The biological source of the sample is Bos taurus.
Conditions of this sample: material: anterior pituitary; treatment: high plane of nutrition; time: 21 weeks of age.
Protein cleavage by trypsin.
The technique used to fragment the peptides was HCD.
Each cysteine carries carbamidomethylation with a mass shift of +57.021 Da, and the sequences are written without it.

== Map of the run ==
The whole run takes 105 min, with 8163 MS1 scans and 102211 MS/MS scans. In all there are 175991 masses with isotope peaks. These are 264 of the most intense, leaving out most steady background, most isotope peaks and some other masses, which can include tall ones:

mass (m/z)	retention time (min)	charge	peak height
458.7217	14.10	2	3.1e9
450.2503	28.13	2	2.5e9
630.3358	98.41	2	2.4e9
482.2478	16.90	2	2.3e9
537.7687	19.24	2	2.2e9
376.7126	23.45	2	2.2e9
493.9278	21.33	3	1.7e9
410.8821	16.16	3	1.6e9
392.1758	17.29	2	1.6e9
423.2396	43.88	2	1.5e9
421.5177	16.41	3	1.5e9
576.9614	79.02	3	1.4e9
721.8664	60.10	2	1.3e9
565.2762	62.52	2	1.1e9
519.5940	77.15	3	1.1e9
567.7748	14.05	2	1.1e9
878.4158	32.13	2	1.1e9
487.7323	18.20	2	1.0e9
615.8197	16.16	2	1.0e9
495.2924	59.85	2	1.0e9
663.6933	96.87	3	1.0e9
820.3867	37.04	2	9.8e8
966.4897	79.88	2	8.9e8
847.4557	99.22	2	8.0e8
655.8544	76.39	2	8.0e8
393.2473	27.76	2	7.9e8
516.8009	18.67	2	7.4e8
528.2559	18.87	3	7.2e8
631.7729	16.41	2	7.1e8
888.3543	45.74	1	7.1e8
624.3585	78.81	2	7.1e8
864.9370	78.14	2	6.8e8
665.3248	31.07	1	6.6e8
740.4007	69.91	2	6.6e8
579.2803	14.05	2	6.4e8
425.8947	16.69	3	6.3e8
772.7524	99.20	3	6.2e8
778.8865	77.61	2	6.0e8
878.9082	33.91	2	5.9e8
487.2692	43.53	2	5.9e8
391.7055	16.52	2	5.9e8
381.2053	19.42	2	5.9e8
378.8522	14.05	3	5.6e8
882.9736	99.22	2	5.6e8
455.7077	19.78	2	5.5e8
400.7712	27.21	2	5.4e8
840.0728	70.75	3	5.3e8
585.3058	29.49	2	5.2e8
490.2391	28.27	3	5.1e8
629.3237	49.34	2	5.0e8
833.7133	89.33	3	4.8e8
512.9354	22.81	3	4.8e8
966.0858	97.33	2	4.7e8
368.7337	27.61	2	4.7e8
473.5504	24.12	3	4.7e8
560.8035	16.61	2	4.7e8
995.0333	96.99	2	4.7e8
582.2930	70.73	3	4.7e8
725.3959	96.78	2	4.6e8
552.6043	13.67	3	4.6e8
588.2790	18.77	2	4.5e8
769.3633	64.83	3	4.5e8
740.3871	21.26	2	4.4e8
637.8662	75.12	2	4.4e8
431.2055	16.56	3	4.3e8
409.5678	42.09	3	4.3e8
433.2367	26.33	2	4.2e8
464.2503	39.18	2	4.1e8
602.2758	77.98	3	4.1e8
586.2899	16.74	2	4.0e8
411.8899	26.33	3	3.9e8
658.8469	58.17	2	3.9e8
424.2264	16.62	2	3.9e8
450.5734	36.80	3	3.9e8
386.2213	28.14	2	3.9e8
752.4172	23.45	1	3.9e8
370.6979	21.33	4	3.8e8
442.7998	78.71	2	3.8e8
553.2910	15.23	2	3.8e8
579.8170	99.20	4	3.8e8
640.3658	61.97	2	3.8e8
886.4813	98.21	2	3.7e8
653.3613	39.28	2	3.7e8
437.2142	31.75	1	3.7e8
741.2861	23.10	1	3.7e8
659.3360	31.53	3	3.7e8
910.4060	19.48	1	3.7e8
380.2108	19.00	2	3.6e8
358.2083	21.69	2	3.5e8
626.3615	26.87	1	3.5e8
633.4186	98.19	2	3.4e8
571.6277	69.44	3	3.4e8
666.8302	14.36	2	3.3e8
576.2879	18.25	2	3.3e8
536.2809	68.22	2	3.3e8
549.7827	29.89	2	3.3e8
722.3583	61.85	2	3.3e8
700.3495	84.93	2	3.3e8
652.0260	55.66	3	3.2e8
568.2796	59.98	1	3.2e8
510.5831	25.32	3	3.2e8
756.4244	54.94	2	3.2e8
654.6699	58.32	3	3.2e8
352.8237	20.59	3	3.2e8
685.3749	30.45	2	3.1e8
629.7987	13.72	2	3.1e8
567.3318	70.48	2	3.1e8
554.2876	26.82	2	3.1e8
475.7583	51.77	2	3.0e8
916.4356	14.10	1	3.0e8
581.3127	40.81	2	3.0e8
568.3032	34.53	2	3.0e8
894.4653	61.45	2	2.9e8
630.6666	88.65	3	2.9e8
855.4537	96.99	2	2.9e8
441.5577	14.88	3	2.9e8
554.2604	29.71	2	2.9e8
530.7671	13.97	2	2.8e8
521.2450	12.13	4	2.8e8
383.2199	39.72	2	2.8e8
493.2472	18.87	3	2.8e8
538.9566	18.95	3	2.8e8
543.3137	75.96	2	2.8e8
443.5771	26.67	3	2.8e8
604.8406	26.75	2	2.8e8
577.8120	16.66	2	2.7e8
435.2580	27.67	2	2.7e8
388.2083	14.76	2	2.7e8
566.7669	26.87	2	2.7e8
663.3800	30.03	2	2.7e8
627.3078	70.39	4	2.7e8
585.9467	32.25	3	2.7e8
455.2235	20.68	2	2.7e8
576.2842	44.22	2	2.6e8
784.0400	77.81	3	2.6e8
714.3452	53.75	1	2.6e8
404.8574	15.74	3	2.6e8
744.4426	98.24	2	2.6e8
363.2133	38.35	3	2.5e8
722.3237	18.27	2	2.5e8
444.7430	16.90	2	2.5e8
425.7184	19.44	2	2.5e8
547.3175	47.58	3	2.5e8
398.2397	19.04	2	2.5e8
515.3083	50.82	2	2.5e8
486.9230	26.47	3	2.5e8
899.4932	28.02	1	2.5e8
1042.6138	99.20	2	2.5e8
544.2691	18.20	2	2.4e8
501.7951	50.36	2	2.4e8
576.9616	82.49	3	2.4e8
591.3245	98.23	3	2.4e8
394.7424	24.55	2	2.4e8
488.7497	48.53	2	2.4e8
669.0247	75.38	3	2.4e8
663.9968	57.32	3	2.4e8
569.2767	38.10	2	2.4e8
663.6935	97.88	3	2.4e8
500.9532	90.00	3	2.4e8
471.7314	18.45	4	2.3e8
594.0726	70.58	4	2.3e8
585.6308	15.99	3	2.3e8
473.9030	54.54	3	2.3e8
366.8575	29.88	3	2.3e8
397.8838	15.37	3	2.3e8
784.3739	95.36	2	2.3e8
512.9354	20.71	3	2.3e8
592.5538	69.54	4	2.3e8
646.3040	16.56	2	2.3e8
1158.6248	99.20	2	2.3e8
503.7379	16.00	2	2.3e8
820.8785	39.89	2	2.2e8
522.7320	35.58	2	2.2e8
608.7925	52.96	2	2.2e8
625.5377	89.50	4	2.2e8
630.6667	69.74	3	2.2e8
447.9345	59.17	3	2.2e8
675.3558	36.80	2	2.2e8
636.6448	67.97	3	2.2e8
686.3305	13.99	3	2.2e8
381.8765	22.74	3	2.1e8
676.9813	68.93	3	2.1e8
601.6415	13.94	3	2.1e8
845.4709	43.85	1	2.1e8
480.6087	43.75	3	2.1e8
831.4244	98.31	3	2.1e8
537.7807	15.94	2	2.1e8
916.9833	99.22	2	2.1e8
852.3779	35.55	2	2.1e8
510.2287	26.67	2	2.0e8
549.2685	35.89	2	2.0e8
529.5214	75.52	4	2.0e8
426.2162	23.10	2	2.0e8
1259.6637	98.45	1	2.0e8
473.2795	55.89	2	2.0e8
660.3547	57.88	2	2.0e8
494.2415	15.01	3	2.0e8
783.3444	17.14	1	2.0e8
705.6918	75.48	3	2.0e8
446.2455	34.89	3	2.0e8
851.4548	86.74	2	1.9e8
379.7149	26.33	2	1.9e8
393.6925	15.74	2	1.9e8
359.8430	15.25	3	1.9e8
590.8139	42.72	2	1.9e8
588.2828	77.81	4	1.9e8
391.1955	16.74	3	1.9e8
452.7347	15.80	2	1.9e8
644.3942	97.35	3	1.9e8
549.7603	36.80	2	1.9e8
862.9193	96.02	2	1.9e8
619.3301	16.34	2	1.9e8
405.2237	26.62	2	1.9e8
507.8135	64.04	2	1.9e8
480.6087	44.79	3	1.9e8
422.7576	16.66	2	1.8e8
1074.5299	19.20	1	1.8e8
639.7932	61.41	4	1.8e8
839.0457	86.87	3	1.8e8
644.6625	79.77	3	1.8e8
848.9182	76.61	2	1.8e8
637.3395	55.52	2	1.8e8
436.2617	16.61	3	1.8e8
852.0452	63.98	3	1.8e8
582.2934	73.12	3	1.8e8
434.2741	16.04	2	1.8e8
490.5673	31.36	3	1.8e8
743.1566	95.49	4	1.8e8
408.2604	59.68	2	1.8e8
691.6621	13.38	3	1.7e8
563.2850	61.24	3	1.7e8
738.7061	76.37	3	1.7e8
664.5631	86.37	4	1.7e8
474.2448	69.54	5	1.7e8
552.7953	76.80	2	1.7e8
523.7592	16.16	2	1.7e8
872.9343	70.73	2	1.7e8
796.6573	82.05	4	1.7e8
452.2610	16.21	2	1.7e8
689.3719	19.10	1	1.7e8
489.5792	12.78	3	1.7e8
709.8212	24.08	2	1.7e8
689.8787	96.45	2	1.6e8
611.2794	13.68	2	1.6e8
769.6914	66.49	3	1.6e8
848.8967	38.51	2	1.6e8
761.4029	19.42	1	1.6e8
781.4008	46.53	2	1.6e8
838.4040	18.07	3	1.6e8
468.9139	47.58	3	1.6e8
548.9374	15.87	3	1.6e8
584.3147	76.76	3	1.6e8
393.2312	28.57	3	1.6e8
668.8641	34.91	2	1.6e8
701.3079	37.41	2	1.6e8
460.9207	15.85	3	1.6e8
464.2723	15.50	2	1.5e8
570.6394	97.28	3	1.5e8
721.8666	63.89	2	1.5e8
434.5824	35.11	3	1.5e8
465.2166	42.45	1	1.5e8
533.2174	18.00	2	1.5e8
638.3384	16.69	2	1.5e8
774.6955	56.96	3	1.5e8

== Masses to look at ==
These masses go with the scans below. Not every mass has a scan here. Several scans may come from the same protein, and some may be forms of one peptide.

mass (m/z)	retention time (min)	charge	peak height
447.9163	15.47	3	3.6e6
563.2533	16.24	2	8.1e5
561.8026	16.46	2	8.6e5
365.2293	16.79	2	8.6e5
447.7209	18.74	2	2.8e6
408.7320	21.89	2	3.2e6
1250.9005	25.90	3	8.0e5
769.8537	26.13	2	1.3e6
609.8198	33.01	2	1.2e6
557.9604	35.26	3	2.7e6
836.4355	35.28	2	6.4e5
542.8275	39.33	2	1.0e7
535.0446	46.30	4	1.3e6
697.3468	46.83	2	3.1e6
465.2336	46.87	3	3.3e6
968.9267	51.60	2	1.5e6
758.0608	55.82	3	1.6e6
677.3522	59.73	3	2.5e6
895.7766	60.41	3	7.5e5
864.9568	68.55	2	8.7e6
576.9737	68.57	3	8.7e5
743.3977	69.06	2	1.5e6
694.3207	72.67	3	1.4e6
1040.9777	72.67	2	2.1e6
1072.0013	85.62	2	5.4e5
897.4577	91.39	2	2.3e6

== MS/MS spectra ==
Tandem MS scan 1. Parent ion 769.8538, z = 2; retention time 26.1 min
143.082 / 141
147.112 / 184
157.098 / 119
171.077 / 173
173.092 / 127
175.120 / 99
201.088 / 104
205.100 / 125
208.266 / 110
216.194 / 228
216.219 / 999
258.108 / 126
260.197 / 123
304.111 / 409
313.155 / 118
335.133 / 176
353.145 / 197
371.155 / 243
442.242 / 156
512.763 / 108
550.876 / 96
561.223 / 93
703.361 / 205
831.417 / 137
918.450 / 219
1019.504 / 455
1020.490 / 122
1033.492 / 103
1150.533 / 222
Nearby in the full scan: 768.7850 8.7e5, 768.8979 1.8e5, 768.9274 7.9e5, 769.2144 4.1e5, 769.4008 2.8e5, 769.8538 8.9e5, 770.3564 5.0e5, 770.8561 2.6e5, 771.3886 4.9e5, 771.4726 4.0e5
Explained peaks: y1+ (147.11) | y2+ (260.20) | y6+ (703.36) | y7+ (831.42) | y8+ (918.45) | y9+ (1019.50) | y10+ (1150.53) | b2+ (201.09) | b4-H2O+ (371.16) | a2+ (173.09)
Putative peptide: EASTMTSQAENEIK - near certain, 99%

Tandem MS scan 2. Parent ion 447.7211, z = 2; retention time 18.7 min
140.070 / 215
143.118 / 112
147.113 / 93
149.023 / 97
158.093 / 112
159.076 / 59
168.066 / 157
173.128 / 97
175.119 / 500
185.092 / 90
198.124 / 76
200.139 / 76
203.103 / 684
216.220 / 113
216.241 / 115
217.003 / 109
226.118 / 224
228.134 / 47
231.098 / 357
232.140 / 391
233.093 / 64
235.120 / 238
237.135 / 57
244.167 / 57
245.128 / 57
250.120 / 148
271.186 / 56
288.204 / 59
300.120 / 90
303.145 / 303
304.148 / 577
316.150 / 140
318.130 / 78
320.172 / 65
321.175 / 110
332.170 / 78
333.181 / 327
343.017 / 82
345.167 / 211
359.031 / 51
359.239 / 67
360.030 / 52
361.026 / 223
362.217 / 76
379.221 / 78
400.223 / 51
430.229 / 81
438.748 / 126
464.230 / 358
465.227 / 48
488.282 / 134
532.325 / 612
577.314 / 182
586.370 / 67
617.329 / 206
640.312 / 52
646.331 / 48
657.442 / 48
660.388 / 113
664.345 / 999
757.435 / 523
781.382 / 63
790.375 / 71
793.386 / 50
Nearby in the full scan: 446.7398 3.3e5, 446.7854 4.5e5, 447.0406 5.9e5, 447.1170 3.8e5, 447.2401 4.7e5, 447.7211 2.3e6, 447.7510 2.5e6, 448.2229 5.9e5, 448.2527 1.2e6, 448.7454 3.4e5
Explained peaks: y1+ (175.12) | y4+ (464.23) | y5+ (577.31) | y6+ (664.35) | y7+ (793.39) | b2+ (231.10) | b3+ (318.13) | y1-NH3+ (158.09) | y6-H2O+ (646.33) | b3-H2O+ (300.12) | a2+ (203.10)
Putative peptide: TESLMSAR - near certain, 99%

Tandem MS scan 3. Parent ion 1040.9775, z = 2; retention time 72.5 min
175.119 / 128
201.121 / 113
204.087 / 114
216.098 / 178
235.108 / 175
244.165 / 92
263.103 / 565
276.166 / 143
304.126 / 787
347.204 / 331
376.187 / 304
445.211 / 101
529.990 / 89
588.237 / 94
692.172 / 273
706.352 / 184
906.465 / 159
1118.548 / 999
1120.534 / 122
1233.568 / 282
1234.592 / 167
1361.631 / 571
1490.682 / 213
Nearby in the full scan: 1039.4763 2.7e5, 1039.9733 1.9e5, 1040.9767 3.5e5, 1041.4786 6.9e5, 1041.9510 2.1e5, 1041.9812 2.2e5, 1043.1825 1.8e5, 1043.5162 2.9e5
Explained peaks: y1+ (175.12) | y2+ (276.17) | y3+ (347.20) | y6+ (706.35) | y8+ (906.47) | y10+ (1118.55) | y11+ (1233.57) | y13+ (1361.63) | y14+ (1490.68) | b2+ (263.10) | b3+ (376.19) | b4-H2O+ (445.21) | a2+ (235.11) | LS internal (201.12) | SQ internal (216.10)
Putative peptide: DFLSQEGADPDSIEMVATR - near certain, 99%

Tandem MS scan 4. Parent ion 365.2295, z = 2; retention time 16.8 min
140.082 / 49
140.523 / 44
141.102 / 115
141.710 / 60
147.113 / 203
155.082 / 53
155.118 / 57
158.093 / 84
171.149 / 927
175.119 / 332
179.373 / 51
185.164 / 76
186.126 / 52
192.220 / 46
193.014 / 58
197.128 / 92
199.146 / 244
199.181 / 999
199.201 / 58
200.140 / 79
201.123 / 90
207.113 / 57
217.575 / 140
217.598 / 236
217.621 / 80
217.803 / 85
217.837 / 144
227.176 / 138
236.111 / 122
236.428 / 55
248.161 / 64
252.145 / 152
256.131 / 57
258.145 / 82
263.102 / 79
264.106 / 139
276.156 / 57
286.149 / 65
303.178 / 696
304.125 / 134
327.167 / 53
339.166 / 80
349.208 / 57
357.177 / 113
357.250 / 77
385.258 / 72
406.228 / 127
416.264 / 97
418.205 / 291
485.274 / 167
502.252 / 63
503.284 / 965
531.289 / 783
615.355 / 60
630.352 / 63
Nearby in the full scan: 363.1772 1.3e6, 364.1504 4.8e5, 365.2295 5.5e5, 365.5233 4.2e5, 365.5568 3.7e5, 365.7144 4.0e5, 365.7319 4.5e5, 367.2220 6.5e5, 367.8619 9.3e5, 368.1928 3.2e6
Explained peaks: y1+ (147.11) | y2+ (248.16) | y3+ (349.21) | y4+ (406.23) | y5+ (503.28) | y5++ (252.15) | b2+ (227.18) | y5-H2O+ (485.27) | a2+ (199.18) | PGT internal (256.13) | PGTT internal (357.18)
Putative peptide: LIPGTTK - very likely, 95%

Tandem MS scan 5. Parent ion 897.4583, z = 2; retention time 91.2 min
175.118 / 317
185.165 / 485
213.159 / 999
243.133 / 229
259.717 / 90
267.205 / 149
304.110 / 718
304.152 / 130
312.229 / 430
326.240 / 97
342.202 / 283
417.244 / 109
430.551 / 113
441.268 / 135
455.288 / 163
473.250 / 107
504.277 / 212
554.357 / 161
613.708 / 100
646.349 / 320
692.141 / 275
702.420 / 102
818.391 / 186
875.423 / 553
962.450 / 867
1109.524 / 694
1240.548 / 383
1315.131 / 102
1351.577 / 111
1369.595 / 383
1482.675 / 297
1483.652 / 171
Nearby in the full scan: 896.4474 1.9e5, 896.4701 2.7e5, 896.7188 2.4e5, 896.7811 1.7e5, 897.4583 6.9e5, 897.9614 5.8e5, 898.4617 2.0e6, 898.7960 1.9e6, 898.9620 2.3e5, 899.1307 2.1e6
Explained peaks: y1+ (175.12) | y3+ (417.24) | y4+ (504.28) | y6+ (646.35) | y8+ (818.39) | y9+ (875.42) | y10+ (962.45) | y11+ (1109.52) | y12+ (1240.55) | y13+ (1369.60) | y14+ (1482.68) | b2+ (213.16) | b3+ (312.23) | b5+ (554.36) | y13-H2O+ (1351.58) | a2+ (185.17) | LE internal (243.13) | LVL internal (326.24) | VLE internal (342.20) | LVLE internal (455.29)
Putative peptide: VLVLEMFSGGDAASLER - near certain, 99%

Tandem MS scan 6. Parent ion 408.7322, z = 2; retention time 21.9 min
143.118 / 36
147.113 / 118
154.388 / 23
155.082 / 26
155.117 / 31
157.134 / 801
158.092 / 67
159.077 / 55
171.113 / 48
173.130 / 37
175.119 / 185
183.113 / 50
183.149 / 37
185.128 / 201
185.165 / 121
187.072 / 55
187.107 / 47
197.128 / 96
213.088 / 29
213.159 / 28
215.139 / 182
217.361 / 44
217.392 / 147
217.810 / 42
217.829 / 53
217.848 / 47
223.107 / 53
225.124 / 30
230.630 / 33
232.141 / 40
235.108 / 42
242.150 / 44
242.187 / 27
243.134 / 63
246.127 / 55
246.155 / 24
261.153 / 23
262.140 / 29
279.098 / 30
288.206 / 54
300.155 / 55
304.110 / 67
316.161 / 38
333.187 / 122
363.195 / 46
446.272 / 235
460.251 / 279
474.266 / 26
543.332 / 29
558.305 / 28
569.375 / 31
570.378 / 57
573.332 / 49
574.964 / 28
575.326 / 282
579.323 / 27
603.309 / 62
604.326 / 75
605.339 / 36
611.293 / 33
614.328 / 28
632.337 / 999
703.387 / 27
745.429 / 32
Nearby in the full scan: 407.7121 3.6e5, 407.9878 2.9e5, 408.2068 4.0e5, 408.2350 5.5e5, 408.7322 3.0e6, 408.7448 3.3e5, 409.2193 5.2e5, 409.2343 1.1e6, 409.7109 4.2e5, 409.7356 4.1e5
Explained peaks: y1+ (175.12) | y2+ (246.16) | y3+ (333.19) | y4+ (446.27) | y6+ (632.34) | y7+ (745.43) | b2+ (185.13) | b3+ (242.15) | y1-NH3+ (158.09) | y3-NH3+ (316.16) | y6-H2O+ (614.33) | a2+ (157.13) | LG-CO internal (143.12) | SA internal (159.08) | LG internal (171.11) | GE internal (187.07) | EL-CO internal (215.14) | EL-H2O internal (225.12) | EL internal (243.13) | LGE internal (300.16)
Putative peptide: ALGELSAR - near certain, 99%

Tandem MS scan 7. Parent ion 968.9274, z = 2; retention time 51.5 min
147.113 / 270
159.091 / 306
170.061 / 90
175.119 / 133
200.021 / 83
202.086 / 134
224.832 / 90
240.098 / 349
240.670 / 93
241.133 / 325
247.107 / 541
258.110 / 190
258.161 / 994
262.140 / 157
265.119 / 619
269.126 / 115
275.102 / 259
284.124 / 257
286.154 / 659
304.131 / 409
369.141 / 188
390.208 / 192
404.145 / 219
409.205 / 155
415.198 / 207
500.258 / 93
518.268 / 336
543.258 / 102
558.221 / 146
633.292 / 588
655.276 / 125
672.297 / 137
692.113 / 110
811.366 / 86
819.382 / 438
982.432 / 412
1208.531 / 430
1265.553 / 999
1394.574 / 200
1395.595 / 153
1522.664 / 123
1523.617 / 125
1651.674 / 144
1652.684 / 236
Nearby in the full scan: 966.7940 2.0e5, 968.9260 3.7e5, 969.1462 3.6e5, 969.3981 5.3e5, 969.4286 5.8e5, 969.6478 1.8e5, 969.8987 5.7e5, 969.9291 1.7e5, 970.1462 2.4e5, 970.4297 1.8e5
Explained peaks: y1+ (175.12) | y3+ (390.21) | y4+ (518.27) | y5+ (633.29) | y6+ (819.38) | y7+ (982.43) | y9+ (1208.53) | y10+ (1265.55) | y11+ (1394.57) | y12+ (1522.66) | y13+ (1651.67) | b2+ (286.15) | b3+ (415.20) | b4+ (543.26) | b5+ (672.30) | y4-H2O+ (500.26) | b5-NH3+ (655.28) | a2+ (258.16) | EQ-H2O internal (240.10) | EQ internal (258.11) | EGP internal (284.12) | imm. W (159.09) | y13+ iso1 (1652.68)
Putative peptide: WVEQEGPEYWDQNTR - near certain, 99%

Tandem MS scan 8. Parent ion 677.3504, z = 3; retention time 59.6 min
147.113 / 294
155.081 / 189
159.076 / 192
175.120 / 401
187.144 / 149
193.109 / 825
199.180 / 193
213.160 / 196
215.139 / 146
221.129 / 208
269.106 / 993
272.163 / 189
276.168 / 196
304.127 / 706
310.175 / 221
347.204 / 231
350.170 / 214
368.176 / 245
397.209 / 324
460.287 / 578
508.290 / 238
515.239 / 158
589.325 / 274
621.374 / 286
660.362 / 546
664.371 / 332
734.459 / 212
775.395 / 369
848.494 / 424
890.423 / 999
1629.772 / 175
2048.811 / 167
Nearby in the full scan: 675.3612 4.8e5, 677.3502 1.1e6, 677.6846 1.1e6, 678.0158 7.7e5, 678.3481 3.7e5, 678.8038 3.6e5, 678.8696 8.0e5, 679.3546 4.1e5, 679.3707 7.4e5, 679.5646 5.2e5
Explained peaks: y1+ (147.11) | y2+ (310.18) | y3+ (397.21) | y6+ (664.37) | b2+ (269.11) | b3+ (368.18) | b4+ (515.24) | y7-H2O+ (775.40) | b3-H2O+ (350.17)
Putative peptide: HMVFPRPVCLEPGISYK - very likely, 90%
Likely interfering peptide: SAIVHLINYQDDAELATR (3+, m/z 677.02): b2+ (159.08) | y1+ (175.12) | b3+ (272.16) | y2+ (276.17) | y3+ (347.20) | y4+ (460.29) | b5+ (508.29) | b6+ (621.37) | b7+ (734.46) | b8+ (848.49) | y8+ (890.42)

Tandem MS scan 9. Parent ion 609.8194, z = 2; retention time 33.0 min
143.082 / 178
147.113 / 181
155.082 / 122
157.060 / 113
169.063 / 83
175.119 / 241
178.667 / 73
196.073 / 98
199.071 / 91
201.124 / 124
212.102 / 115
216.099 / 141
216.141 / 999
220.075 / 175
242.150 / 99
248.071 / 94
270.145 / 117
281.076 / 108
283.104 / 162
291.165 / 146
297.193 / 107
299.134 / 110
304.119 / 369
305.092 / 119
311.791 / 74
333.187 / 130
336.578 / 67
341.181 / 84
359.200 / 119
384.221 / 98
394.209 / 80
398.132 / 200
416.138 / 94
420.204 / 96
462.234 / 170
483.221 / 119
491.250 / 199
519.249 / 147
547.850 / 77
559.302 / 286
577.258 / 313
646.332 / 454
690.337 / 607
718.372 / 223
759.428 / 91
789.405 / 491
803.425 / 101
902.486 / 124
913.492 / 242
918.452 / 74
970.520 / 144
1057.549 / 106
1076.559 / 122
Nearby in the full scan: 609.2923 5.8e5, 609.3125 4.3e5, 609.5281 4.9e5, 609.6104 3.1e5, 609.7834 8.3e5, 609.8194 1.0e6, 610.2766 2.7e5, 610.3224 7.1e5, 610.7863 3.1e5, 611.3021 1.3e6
Explained peaks: y1+ (147.11) | y3+ (291.17) | y4+ (420.20) | y5+ (491.25) | y7+ (718.37) | y8+ (789.41) | y9+ (902.49) | y11+ (1076.56) | b2+ (143.08) | b3-H2O+ (212.10) | b4-H2O+ (299.13)
Putative peptide: AASSLANLAEGSK - near certain, 99%

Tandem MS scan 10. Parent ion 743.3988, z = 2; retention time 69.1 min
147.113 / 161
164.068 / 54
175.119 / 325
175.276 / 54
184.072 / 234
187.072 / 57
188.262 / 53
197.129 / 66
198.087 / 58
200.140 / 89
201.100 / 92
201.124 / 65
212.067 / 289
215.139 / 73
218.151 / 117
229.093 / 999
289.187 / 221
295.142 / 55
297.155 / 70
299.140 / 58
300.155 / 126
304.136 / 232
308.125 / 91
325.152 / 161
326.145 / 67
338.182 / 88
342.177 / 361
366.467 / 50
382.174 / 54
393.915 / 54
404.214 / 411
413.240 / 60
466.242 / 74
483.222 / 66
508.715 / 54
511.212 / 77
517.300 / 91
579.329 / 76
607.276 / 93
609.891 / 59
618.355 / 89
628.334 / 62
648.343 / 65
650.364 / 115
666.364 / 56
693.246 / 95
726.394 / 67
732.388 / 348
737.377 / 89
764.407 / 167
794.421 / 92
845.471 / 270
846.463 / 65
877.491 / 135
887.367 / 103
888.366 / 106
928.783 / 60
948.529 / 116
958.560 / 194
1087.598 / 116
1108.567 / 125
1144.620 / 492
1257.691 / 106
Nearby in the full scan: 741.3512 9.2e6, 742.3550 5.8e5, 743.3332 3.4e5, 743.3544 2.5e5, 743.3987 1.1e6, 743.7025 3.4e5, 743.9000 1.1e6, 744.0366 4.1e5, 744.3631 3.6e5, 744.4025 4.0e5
Explained peaks: y1+ (147.11) | y2+ (218.15) | y3+ (289.19) | y4+ (404.21) | y5+ (517.30) | y7+ (732.39) | y8+ (845.47) | y9+ (958.56) | y10+ (1087.60) | y11+ (1144.62) | y12+ (1257.69) | b2+ (229.09) | b3+ (342.18) | y2-H2O+ (200.14) | y2-NH3+ (201.12) | b2-NH3+ (212.07) | b3-NH3+ (325.15) | b4-NH3+ (382.17) | b5-NH3+ (511.21) | b7-NH3+ (737.38) | a2+ (201.10) | GE internal (187.07) | TL-H2O internal (197.13) | TL internal (215.14) | LGE internal (300.16) | LGEL internal (413.24)
Putative peptide: NNLGELINTLN(deam)AAK - near certain, 99%

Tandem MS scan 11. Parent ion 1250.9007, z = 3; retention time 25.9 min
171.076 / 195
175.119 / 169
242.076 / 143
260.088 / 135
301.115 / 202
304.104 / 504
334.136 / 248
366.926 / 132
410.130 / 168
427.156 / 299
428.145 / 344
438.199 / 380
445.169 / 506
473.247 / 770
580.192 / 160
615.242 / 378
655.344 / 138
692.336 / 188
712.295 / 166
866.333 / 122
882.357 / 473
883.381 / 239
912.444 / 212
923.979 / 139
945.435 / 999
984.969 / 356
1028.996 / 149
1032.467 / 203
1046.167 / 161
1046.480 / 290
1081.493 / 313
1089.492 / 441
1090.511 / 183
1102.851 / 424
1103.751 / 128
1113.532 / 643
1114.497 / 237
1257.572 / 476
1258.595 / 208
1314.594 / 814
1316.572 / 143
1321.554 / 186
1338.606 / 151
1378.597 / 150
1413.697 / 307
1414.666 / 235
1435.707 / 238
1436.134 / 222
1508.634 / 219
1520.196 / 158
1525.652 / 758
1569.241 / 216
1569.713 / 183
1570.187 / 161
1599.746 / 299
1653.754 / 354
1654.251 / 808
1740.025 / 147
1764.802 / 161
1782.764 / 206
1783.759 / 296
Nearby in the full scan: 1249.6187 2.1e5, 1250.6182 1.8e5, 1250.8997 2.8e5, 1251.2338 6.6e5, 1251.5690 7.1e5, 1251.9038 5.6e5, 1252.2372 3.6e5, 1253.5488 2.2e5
Explained peaks: no ion series assigned
Putative peptide: no peptide assigned

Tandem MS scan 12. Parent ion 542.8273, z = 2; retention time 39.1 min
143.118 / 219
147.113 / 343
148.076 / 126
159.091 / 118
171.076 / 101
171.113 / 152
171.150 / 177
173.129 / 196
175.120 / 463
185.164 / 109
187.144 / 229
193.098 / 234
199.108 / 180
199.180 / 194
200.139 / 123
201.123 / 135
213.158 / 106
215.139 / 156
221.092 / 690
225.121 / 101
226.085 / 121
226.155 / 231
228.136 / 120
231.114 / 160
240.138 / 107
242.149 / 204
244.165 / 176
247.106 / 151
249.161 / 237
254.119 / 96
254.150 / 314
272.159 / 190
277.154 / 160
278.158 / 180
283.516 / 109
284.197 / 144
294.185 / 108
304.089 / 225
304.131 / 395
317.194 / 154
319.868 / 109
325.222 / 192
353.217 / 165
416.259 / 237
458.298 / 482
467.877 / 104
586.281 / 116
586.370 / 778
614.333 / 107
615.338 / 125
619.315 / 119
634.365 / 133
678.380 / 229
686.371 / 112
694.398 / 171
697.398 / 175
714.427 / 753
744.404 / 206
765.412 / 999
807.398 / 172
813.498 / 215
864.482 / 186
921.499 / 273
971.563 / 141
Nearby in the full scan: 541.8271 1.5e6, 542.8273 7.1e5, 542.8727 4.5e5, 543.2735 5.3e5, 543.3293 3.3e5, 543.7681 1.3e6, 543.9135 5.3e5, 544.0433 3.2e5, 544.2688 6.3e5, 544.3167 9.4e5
Explained peaks: y1+ (175.12) | y3+ (317.19) | y4+ (416.26) | y6+ (586.37) | y7+ (714.43) | y8+ (813.50) | y10+ (971.56) | b2+ (171.11) | b3+ (272.16) | y7-NH3+ (697.40) | b3-H2O+ (254.15) | b4-H2O+ (353.22) | a2+ (143.12) | a3+ (244.17) | VAA internal (242.15) | IVA internal (284.20)
Putative peptide: LGTVQGIVAAR - near certain, 99%

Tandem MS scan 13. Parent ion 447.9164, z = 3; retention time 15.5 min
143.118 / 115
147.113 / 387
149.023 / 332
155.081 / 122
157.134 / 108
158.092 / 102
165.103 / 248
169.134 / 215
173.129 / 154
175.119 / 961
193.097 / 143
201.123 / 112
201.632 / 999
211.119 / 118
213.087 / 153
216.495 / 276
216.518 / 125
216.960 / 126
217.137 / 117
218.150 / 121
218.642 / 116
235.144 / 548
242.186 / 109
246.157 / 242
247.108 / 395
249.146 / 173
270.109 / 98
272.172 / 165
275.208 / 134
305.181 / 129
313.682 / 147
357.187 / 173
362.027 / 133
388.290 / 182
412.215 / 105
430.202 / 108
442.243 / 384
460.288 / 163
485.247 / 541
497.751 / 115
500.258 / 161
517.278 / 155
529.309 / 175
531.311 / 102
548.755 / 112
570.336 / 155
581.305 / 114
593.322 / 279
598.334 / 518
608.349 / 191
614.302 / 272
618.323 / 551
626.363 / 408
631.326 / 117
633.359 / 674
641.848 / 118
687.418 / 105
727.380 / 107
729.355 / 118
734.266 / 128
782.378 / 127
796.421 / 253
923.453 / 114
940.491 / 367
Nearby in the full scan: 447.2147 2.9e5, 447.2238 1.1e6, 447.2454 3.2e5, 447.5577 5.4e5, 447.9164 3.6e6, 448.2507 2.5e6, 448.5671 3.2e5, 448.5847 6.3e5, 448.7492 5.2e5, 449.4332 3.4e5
Explained peaks: y1+ (175.12) | y3++ (201.63) | y4+ (517.28) | y5+ (631.33) | y10++ (593.32) | b3+ (357.19) | b4+ (485.25) | b5+ (598.33) | b8+ (940.49) | y1-NH3+ (158.09) | y4-NH3+ (500.26) | y5-NH3+ (614.30) | y6-NH3+ (727.38) | b2-NH3+ (211.12) | b5-NH3+ (581.31) | b8-NH3+ (923.45) | b9-NH3++ (497.75) | a5+ (570.34) | precursor-NH3+++ (442.24)
Putative peptide: RAEQLLNDARR - near certain, 99%

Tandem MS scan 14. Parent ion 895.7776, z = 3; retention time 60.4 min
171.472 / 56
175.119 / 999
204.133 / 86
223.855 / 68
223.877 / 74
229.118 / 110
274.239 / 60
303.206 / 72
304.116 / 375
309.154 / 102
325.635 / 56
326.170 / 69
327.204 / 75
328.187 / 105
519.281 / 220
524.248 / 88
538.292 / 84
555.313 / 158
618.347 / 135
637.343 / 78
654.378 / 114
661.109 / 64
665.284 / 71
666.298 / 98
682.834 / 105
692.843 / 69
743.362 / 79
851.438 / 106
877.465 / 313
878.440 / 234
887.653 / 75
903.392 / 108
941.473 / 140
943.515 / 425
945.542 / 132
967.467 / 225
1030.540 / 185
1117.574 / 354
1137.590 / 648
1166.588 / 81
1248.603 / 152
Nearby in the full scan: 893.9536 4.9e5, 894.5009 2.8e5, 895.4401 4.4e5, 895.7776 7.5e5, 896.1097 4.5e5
Explained peaks: y2+ (204.13) | y3+ (303.21) | y5+ (519.28) | y6+ (618.35) | y9+ (943.52) | y10+ (1030.54) | y11+ (1117.57) | y12+ (1248.60) | b9+ (967.47) | b13++ (682.83) | b10-NH3++ (524.25) | PDI internal (326.17) | DIV internal (328.19)
Putative peptide: ALMQASEHVPTQAAMSSPDIVSEVGK picked at isotope +2 - very likely, 90%

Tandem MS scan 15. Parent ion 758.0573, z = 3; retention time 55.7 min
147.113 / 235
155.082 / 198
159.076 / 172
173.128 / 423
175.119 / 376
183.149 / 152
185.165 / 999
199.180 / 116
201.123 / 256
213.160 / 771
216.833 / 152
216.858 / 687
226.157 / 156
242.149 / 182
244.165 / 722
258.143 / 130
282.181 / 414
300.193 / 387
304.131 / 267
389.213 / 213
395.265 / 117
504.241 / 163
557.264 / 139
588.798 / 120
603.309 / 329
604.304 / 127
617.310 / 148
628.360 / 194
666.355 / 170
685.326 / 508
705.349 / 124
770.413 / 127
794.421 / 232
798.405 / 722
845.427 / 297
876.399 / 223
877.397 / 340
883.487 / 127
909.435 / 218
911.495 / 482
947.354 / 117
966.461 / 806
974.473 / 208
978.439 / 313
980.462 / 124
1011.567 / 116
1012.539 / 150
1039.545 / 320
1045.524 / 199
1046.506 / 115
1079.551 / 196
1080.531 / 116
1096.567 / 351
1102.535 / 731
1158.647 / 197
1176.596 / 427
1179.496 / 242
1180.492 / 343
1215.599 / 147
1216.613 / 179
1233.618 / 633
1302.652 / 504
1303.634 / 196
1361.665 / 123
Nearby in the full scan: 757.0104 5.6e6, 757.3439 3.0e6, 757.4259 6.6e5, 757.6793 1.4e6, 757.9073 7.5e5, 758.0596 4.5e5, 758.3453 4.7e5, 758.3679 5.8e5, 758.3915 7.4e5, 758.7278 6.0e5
Explained peaks: y1+ (175.12) | y5+ (666.36) | y6+ (794.42) | y7+ (909.44) | y8+ (966.46) | y9+ (1079.55) | y10+ (1176.60) | y10++ (588.80) | y11+ (1233.62) | y11++ (617.31) | y12+ (1361.67) | b5+ (557.26) | b6+ (685.33) | b7+ (798.41) | b8+ (911.50) | b9+ (1039.55) | b10+ (1096.57) | y11-H2O+ (1215.60) | y11-NH3+ (1216.61) | a7+ (770.41)
Putative peptide: AREAEQLLQGPLGDQYQTVR - near certain, 99%

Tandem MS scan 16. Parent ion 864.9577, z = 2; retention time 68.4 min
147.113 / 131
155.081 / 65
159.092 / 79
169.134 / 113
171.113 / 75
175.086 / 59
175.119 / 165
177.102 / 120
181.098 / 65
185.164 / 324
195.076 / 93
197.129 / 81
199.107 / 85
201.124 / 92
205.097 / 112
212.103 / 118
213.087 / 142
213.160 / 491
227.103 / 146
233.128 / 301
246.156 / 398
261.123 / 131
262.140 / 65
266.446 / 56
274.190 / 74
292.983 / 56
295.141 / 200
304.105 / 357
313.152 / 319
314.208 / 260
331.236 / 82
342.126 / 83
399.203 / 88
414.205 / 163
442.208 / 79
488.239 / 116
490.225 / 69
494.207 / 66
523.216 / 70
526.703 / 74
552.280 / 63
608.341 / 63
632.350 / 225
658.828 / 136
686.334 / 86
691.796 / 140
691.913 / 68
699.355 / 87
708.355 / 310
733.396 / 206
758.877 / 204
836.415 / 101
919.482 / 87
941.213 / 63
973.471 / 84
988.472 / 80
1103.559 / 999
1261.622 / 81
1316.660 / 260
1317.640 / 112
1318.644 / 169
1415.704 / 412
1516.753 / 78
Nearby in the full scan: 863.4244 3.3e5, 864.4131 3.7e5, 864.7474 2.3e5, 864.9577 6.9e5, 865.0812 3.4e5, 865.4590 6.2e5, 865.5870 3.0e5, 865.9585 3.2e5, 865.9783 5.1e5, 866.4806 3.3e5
Explained peaks: y1+ (175.12) | y2+ (274.19) | y6+ (632.35) | y7+ (733.40) | y8+ (919.48) | y10+ (1103.56) | y10++ (552.28) | y12+ (1261.62) | y13+ (1318.64) | y14+ (1415.70) | y14++ (708.36) | y15+ (1516.75) | y15++ (758.88) | b2+ (213.16) | b3+ (314.21) | y14-H2O++ (699.36) | b7-H2O+ (608.34) | a2+ (185.16) | PG internal (155.08) | TP-CO internal (171.11) | GF-CO internal (177.10) | TP-H2O internal (181.10) | TP internal (199.11) | VT internal (201.12) | GF internal (205.10) | PGG internal (212.10) | TPGG internal (313.15) | WTGP internal (442.21) | imm. W (159.09)
Putative peptide: LVTPGGTPSWTGPGFVR - near certain, 99%

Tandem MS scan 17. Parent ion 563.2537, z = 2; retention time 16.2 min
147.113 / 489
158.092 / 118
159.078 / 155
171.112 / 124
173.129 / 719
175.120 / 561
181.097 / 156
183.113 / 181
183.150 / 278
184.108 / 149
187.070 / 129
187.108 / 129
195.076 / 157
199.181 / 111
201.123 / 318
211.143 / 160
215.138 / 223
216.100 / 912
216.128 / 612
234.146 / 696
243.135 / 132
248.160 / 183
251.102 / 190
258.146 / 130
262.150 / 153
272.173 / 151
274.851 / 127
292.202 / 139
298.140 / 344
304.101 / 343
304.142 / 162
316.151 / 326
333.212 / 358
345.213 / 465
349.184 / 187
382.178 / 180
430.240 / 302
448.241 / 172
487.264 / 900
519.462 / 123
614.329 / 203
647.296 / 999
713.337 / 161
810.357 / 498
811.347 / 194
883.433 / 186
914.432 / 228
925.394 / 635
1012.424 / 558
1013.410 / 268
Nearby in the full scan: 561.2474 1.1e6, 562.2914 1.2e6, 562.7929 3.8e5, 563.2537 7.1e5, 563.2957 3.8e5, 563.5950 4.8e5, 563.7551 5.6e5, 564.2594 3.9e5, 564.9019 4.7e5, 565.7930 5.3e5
Explained peaks: y1+ (175.12) | y2+ (262.15) | y4+ (430.24) | y5+ (487.26) | y6+ (647.30) | y7+ (810.36) | y8+ (925.39) | y9+ (1012.42) | b2+ (201.12) | b3+ (316.15) | y1-NH3+ (158.09) | b2-H2O+ (183.11) | b3-H2O+ (298.14) | a2+ (173.13) | AS internal (159.08)
Putative peptide: LSDYCGPASR - near certain, 99%

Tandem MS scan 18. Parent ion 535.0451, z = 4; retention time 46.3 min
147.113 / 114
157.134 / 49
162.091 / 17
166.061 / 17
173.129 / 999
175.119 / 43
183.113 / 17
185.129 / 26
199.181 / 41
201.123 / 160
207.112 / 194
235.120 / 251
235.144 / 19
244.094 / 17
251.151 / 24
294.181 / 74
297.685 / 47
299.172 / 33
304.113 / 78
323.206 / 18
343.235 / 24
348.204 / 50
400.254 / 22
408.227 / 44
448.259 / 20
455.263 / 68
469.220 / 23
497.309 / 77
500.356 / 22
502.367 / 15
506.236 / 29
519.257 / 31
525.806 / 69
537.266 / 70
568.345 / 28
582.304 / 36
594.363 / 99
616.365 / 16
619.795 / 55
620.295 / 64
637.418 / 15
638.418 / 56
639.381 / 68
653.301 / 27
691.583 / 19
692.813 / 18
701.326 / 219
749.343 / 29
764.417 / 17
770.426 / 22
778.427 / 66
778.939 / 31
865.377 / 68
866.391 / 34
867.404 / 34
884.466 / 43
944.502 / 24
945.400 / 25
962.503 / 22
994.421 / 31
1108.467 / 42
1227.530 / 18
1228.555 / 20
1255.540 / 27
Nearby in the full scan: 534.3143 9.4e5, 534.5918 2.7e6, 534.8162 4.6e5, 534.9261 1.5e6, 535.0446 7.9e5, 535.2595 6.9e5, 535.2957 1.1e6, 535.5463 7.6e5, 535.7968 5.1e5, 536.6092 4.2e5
Explained peaks: y1+ (147.11) | y3+ (343.24) | y4+ (400.25) | y5+ (497.31) | y6+ (594.36) | y6++ (297.69) | y16++ (778.43) | b4+ (469.22) | b5+ (582.30) | a2+ (207.11)
Putative peptide: SFPHLPGTPRPAPSTPPGPVK - very likely, 90%

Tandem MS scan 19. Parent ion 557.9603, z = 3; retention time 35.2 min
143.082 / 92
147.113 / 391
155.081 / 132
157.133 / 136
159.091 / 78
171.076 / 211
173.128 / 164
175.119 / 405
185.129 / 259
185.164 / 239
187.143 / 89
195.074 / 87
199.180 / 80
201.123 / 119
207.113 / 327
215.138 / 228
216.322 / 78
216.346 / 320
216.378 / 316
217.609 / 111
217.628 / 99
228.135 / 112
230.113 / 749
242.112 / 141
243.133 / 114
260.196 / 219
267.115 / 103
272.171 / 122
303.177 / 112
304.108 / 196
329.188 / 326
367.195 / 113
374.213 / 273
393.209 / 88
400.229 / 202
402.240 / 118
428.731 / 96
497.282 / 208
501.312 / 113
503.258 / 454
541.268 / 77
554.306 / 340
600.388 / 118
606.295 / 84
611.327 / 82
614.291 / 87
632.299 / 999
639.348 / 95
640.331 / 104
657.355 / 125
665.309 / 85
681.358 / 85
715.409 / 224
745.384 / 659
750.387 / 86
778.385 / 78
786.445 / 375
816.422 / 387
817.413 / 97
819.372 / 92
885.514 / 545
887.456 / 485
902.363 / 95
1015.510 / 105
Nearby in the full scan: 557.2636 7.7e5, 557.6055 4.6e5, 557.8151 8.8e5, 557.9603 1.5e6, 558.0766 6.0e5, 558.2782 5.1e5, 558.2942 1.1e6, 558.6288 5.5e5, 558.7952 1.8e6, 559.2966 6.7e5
Explained peaks: y1+ (175.12) | y2+ (303.18) | y3+ (374.21) | y4+ (503.26) | y5+ (632.30) | y6+ (745.38) | y7+ (816.42) | y8+ (887.46) | y9+ (1015.51) | b6+ (657.36) | b6++ (329.19) | b7++ (393.21) | b8++ (428.73) | y5-H2O+ (614.29) | b5-NH3+ (541.27) | b6-H2O+ (639.35) | b6-NH3+ (640.33)
Putative peptide: QKAETVQAALEEAQR - near certain, 99%

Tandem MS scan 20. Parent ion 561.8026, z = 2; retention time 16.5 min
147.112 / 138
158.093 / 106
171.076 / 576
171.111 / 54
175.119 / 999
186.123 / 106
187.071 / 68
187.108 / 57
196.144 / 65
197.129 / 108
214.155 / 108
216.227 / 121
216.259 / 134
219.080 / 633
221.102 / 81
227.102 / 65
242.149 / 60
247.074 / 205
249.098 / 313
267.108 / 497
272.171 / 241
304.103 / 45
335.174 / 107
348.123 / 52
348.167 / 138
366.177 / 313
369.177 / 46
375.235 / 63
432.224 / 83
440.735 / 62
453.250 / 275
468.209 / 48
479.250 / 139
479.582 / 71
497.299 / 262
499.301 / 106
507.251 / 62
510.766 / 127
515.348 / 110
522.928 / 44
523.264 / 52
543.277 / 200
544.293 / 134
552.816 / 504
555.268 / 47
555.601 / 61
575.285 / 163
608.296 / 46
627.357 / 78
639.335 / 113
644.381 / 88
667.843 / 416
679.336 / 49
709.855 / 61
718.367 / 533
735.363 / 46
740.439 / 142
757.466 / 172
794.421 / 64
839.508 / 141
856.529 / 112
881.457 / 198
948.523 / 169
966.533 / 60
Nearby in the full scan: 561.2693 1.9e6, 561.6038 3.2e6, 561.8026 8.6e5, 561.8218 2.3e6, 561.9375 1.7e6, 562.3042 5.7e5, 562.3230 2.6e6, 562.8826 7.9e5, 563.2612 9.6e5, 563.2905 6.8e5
Explained peaks: y1+ (147.11) | y8+ (794.42) | y9+ (881.46) | b2+ (242.15) | y9-H2O++ (432.22) | b4-NH3+ (369.18) | a2+ (214.16)
Putative peptide: QLSGTTSTSLK - very likely, 90%

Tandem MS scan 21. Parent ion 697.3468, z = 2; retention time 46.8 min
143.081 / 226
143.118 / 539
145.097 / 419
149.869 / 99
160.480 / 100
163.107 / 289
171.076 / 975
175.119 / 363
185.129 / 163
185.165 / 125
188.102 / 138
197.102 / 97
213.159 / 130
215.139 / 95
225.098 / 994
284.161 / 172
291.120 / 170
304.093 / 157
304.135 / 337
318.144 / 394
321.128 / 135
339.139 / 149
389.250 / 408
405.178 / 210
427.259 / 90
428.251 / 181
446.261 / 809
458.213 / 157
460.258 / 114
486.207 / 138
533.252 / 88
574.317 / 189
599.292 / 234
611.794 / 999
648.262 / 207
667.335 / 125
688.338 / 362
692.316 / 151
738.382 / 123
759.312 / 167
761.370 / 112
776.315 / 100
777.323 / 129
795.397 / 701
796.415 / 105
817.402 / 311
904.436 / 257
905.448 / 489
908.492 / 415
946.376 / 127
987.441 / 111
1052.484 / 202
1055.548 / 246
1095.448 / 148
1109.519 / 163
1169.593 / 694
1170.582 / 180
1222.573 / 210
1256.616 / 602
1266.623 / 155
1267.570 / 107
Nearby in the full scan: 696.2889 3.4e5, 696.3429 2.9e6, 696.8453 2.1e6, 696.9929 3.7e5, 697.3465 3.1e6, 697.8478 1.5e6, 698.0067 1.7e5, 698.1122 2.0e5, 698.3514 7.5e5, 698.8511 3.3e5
Explained peaks: y1+ (175.12) | y3+ (389.25) | y5+ (667.34) | y6+ (738.38) | y7+ (795.40) | y8+ (908.49) | y9+ (1055.55) | y10+ (1169.59) | y11+ (1256.62) | b2+ (225.10) | b3+ (339.14) | b4+ (486.21) | b5+ (599.29) | b3-H2O+ (321.13) | b9-H2O+ (987.44) | a2+ (197.10) | a4+ (458.21) | precursor-H2O++ (688.34)
Putative peptide: HSNFLGAYDTIR - near certain, 99%

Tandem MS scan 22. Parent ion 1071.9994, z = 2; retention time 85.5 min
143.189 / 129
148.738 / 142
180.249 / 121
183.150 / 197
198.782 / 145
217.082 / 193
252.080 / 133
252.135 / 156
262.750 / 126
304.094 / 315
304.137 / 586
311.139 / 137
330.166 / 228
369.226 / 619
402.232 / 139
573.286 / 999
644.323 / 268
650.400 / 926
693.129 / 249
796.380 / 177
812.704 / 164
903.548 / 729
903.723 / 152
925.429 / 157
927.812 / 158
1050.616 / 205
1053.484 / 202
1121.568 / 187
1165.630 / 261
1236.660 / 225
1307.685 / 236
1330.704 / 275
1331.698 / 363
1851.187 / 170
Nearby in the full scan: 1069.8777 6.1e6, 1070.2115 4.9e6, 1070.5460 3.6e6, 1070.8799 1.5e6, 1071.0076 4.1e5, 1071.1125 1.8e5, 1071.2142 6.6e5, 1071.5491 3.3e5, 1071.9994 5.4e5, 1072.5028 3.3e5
Explained peaks: y3+ (369.23) | y6+ (650.40) | y9+ (903.55) | y10+ (1050.62) | y11+ (1165.63) | y12+ (1236.66) | y13+ (1307.69) | b2+ (311.14)
Putative peptide: YFSYDCAADFPGVPLAPPR - very likely, 90%

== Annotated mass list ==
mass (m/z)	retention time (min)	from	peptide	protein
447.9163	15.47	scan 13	RAEQLLNDARR	LAMB2
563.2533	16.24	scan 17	LSDYCGPASR	GPRIN3
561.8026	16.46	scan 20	QLSGTTSTSLK	GPRIN3
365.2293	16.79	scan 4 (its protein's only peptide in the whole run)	LIPGTTK	MPV17 (rests on one peptide)
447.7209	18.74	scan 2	TESLMSAR	LAMB2
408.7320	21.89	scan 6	ALGELSAR	LAMB2
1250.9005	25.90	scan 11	unassigned	-
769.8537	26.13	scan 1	EASTMTSQAENEIK	GPRIN3
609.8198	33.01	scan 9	AASSLANLAEGSK	WASHC2A
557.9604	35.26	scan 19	QKAETVQAALEEAQR	LAMB2
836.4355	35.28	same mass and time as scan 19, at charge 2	QKAETVQAALEEAQR	LAMB2
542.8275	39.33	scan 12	LGTVQGIVAAR	LAMB2
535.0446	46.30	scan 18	SFPHLPGTPRPAPSTPPGPVK	MAP7
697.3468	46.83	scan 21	HSNFLGAYDTIR	LAMB2
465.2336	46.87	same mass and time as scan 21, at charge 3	HSNFLGAYDTIR	LAMB2
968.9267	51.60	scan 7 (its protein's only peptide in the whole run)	WVEQEGPEYWDQNTR	MHC class I heavy chain (O46768) (rests on one peptide)
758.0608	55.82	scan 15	AREAEQLLQGPLGDQYQTVR	LAMB2
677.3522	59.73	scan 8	HMVFPRPVCLEPGISYK	LAMB2
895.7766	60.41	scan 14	ALMQASEHVPTQAAMSSPDIVSEVGK picked at isotope +2	GPRIN3
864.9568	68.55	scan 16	LVTPGGTPSWTGPGFVR	LAMB2
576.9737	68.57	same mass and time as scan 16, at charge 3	LVTPGGTPSWTGPGFVR	LAMB2
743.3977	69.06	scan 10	NNLGELINTLN(deam)AAK	TPI1
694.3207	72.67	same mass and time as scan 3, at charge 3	DFLSQEGADPDSIEMVATR	LAMB2
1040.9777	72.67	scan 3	DFLSQEGADPDSIEMVATR	LAMB2
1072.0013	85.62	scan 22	YFSYDCAADFPGVPLAPPR	LAMB2
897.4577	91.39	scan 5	VLVLEMFSGGDAASLER	LAMB2

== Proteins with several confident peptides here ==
- Scans 1, 14, 17 and 20: 4 peptides of GPRIN family member 3 (GPRIN3, G3N2G3). These scans cover residues 64-89, 295-308, 452-462 and 509-518 of its 780 residues.
- Scans 2, 3, 5, 6, 8, 12, 13, 15, 16, 19, 21 and 22: 12 peptides of Laminin subunit beta-2 (LAMB2, E1BDK6). These scans cover residues 181-199, 589-605, 678-694, 728-744, 1242-1252, 1327-1338, 1372-1379, 1393-1400, 1525-1543, 1586-1596, 1606-1620 and 1699-1718 of its 1802 residues.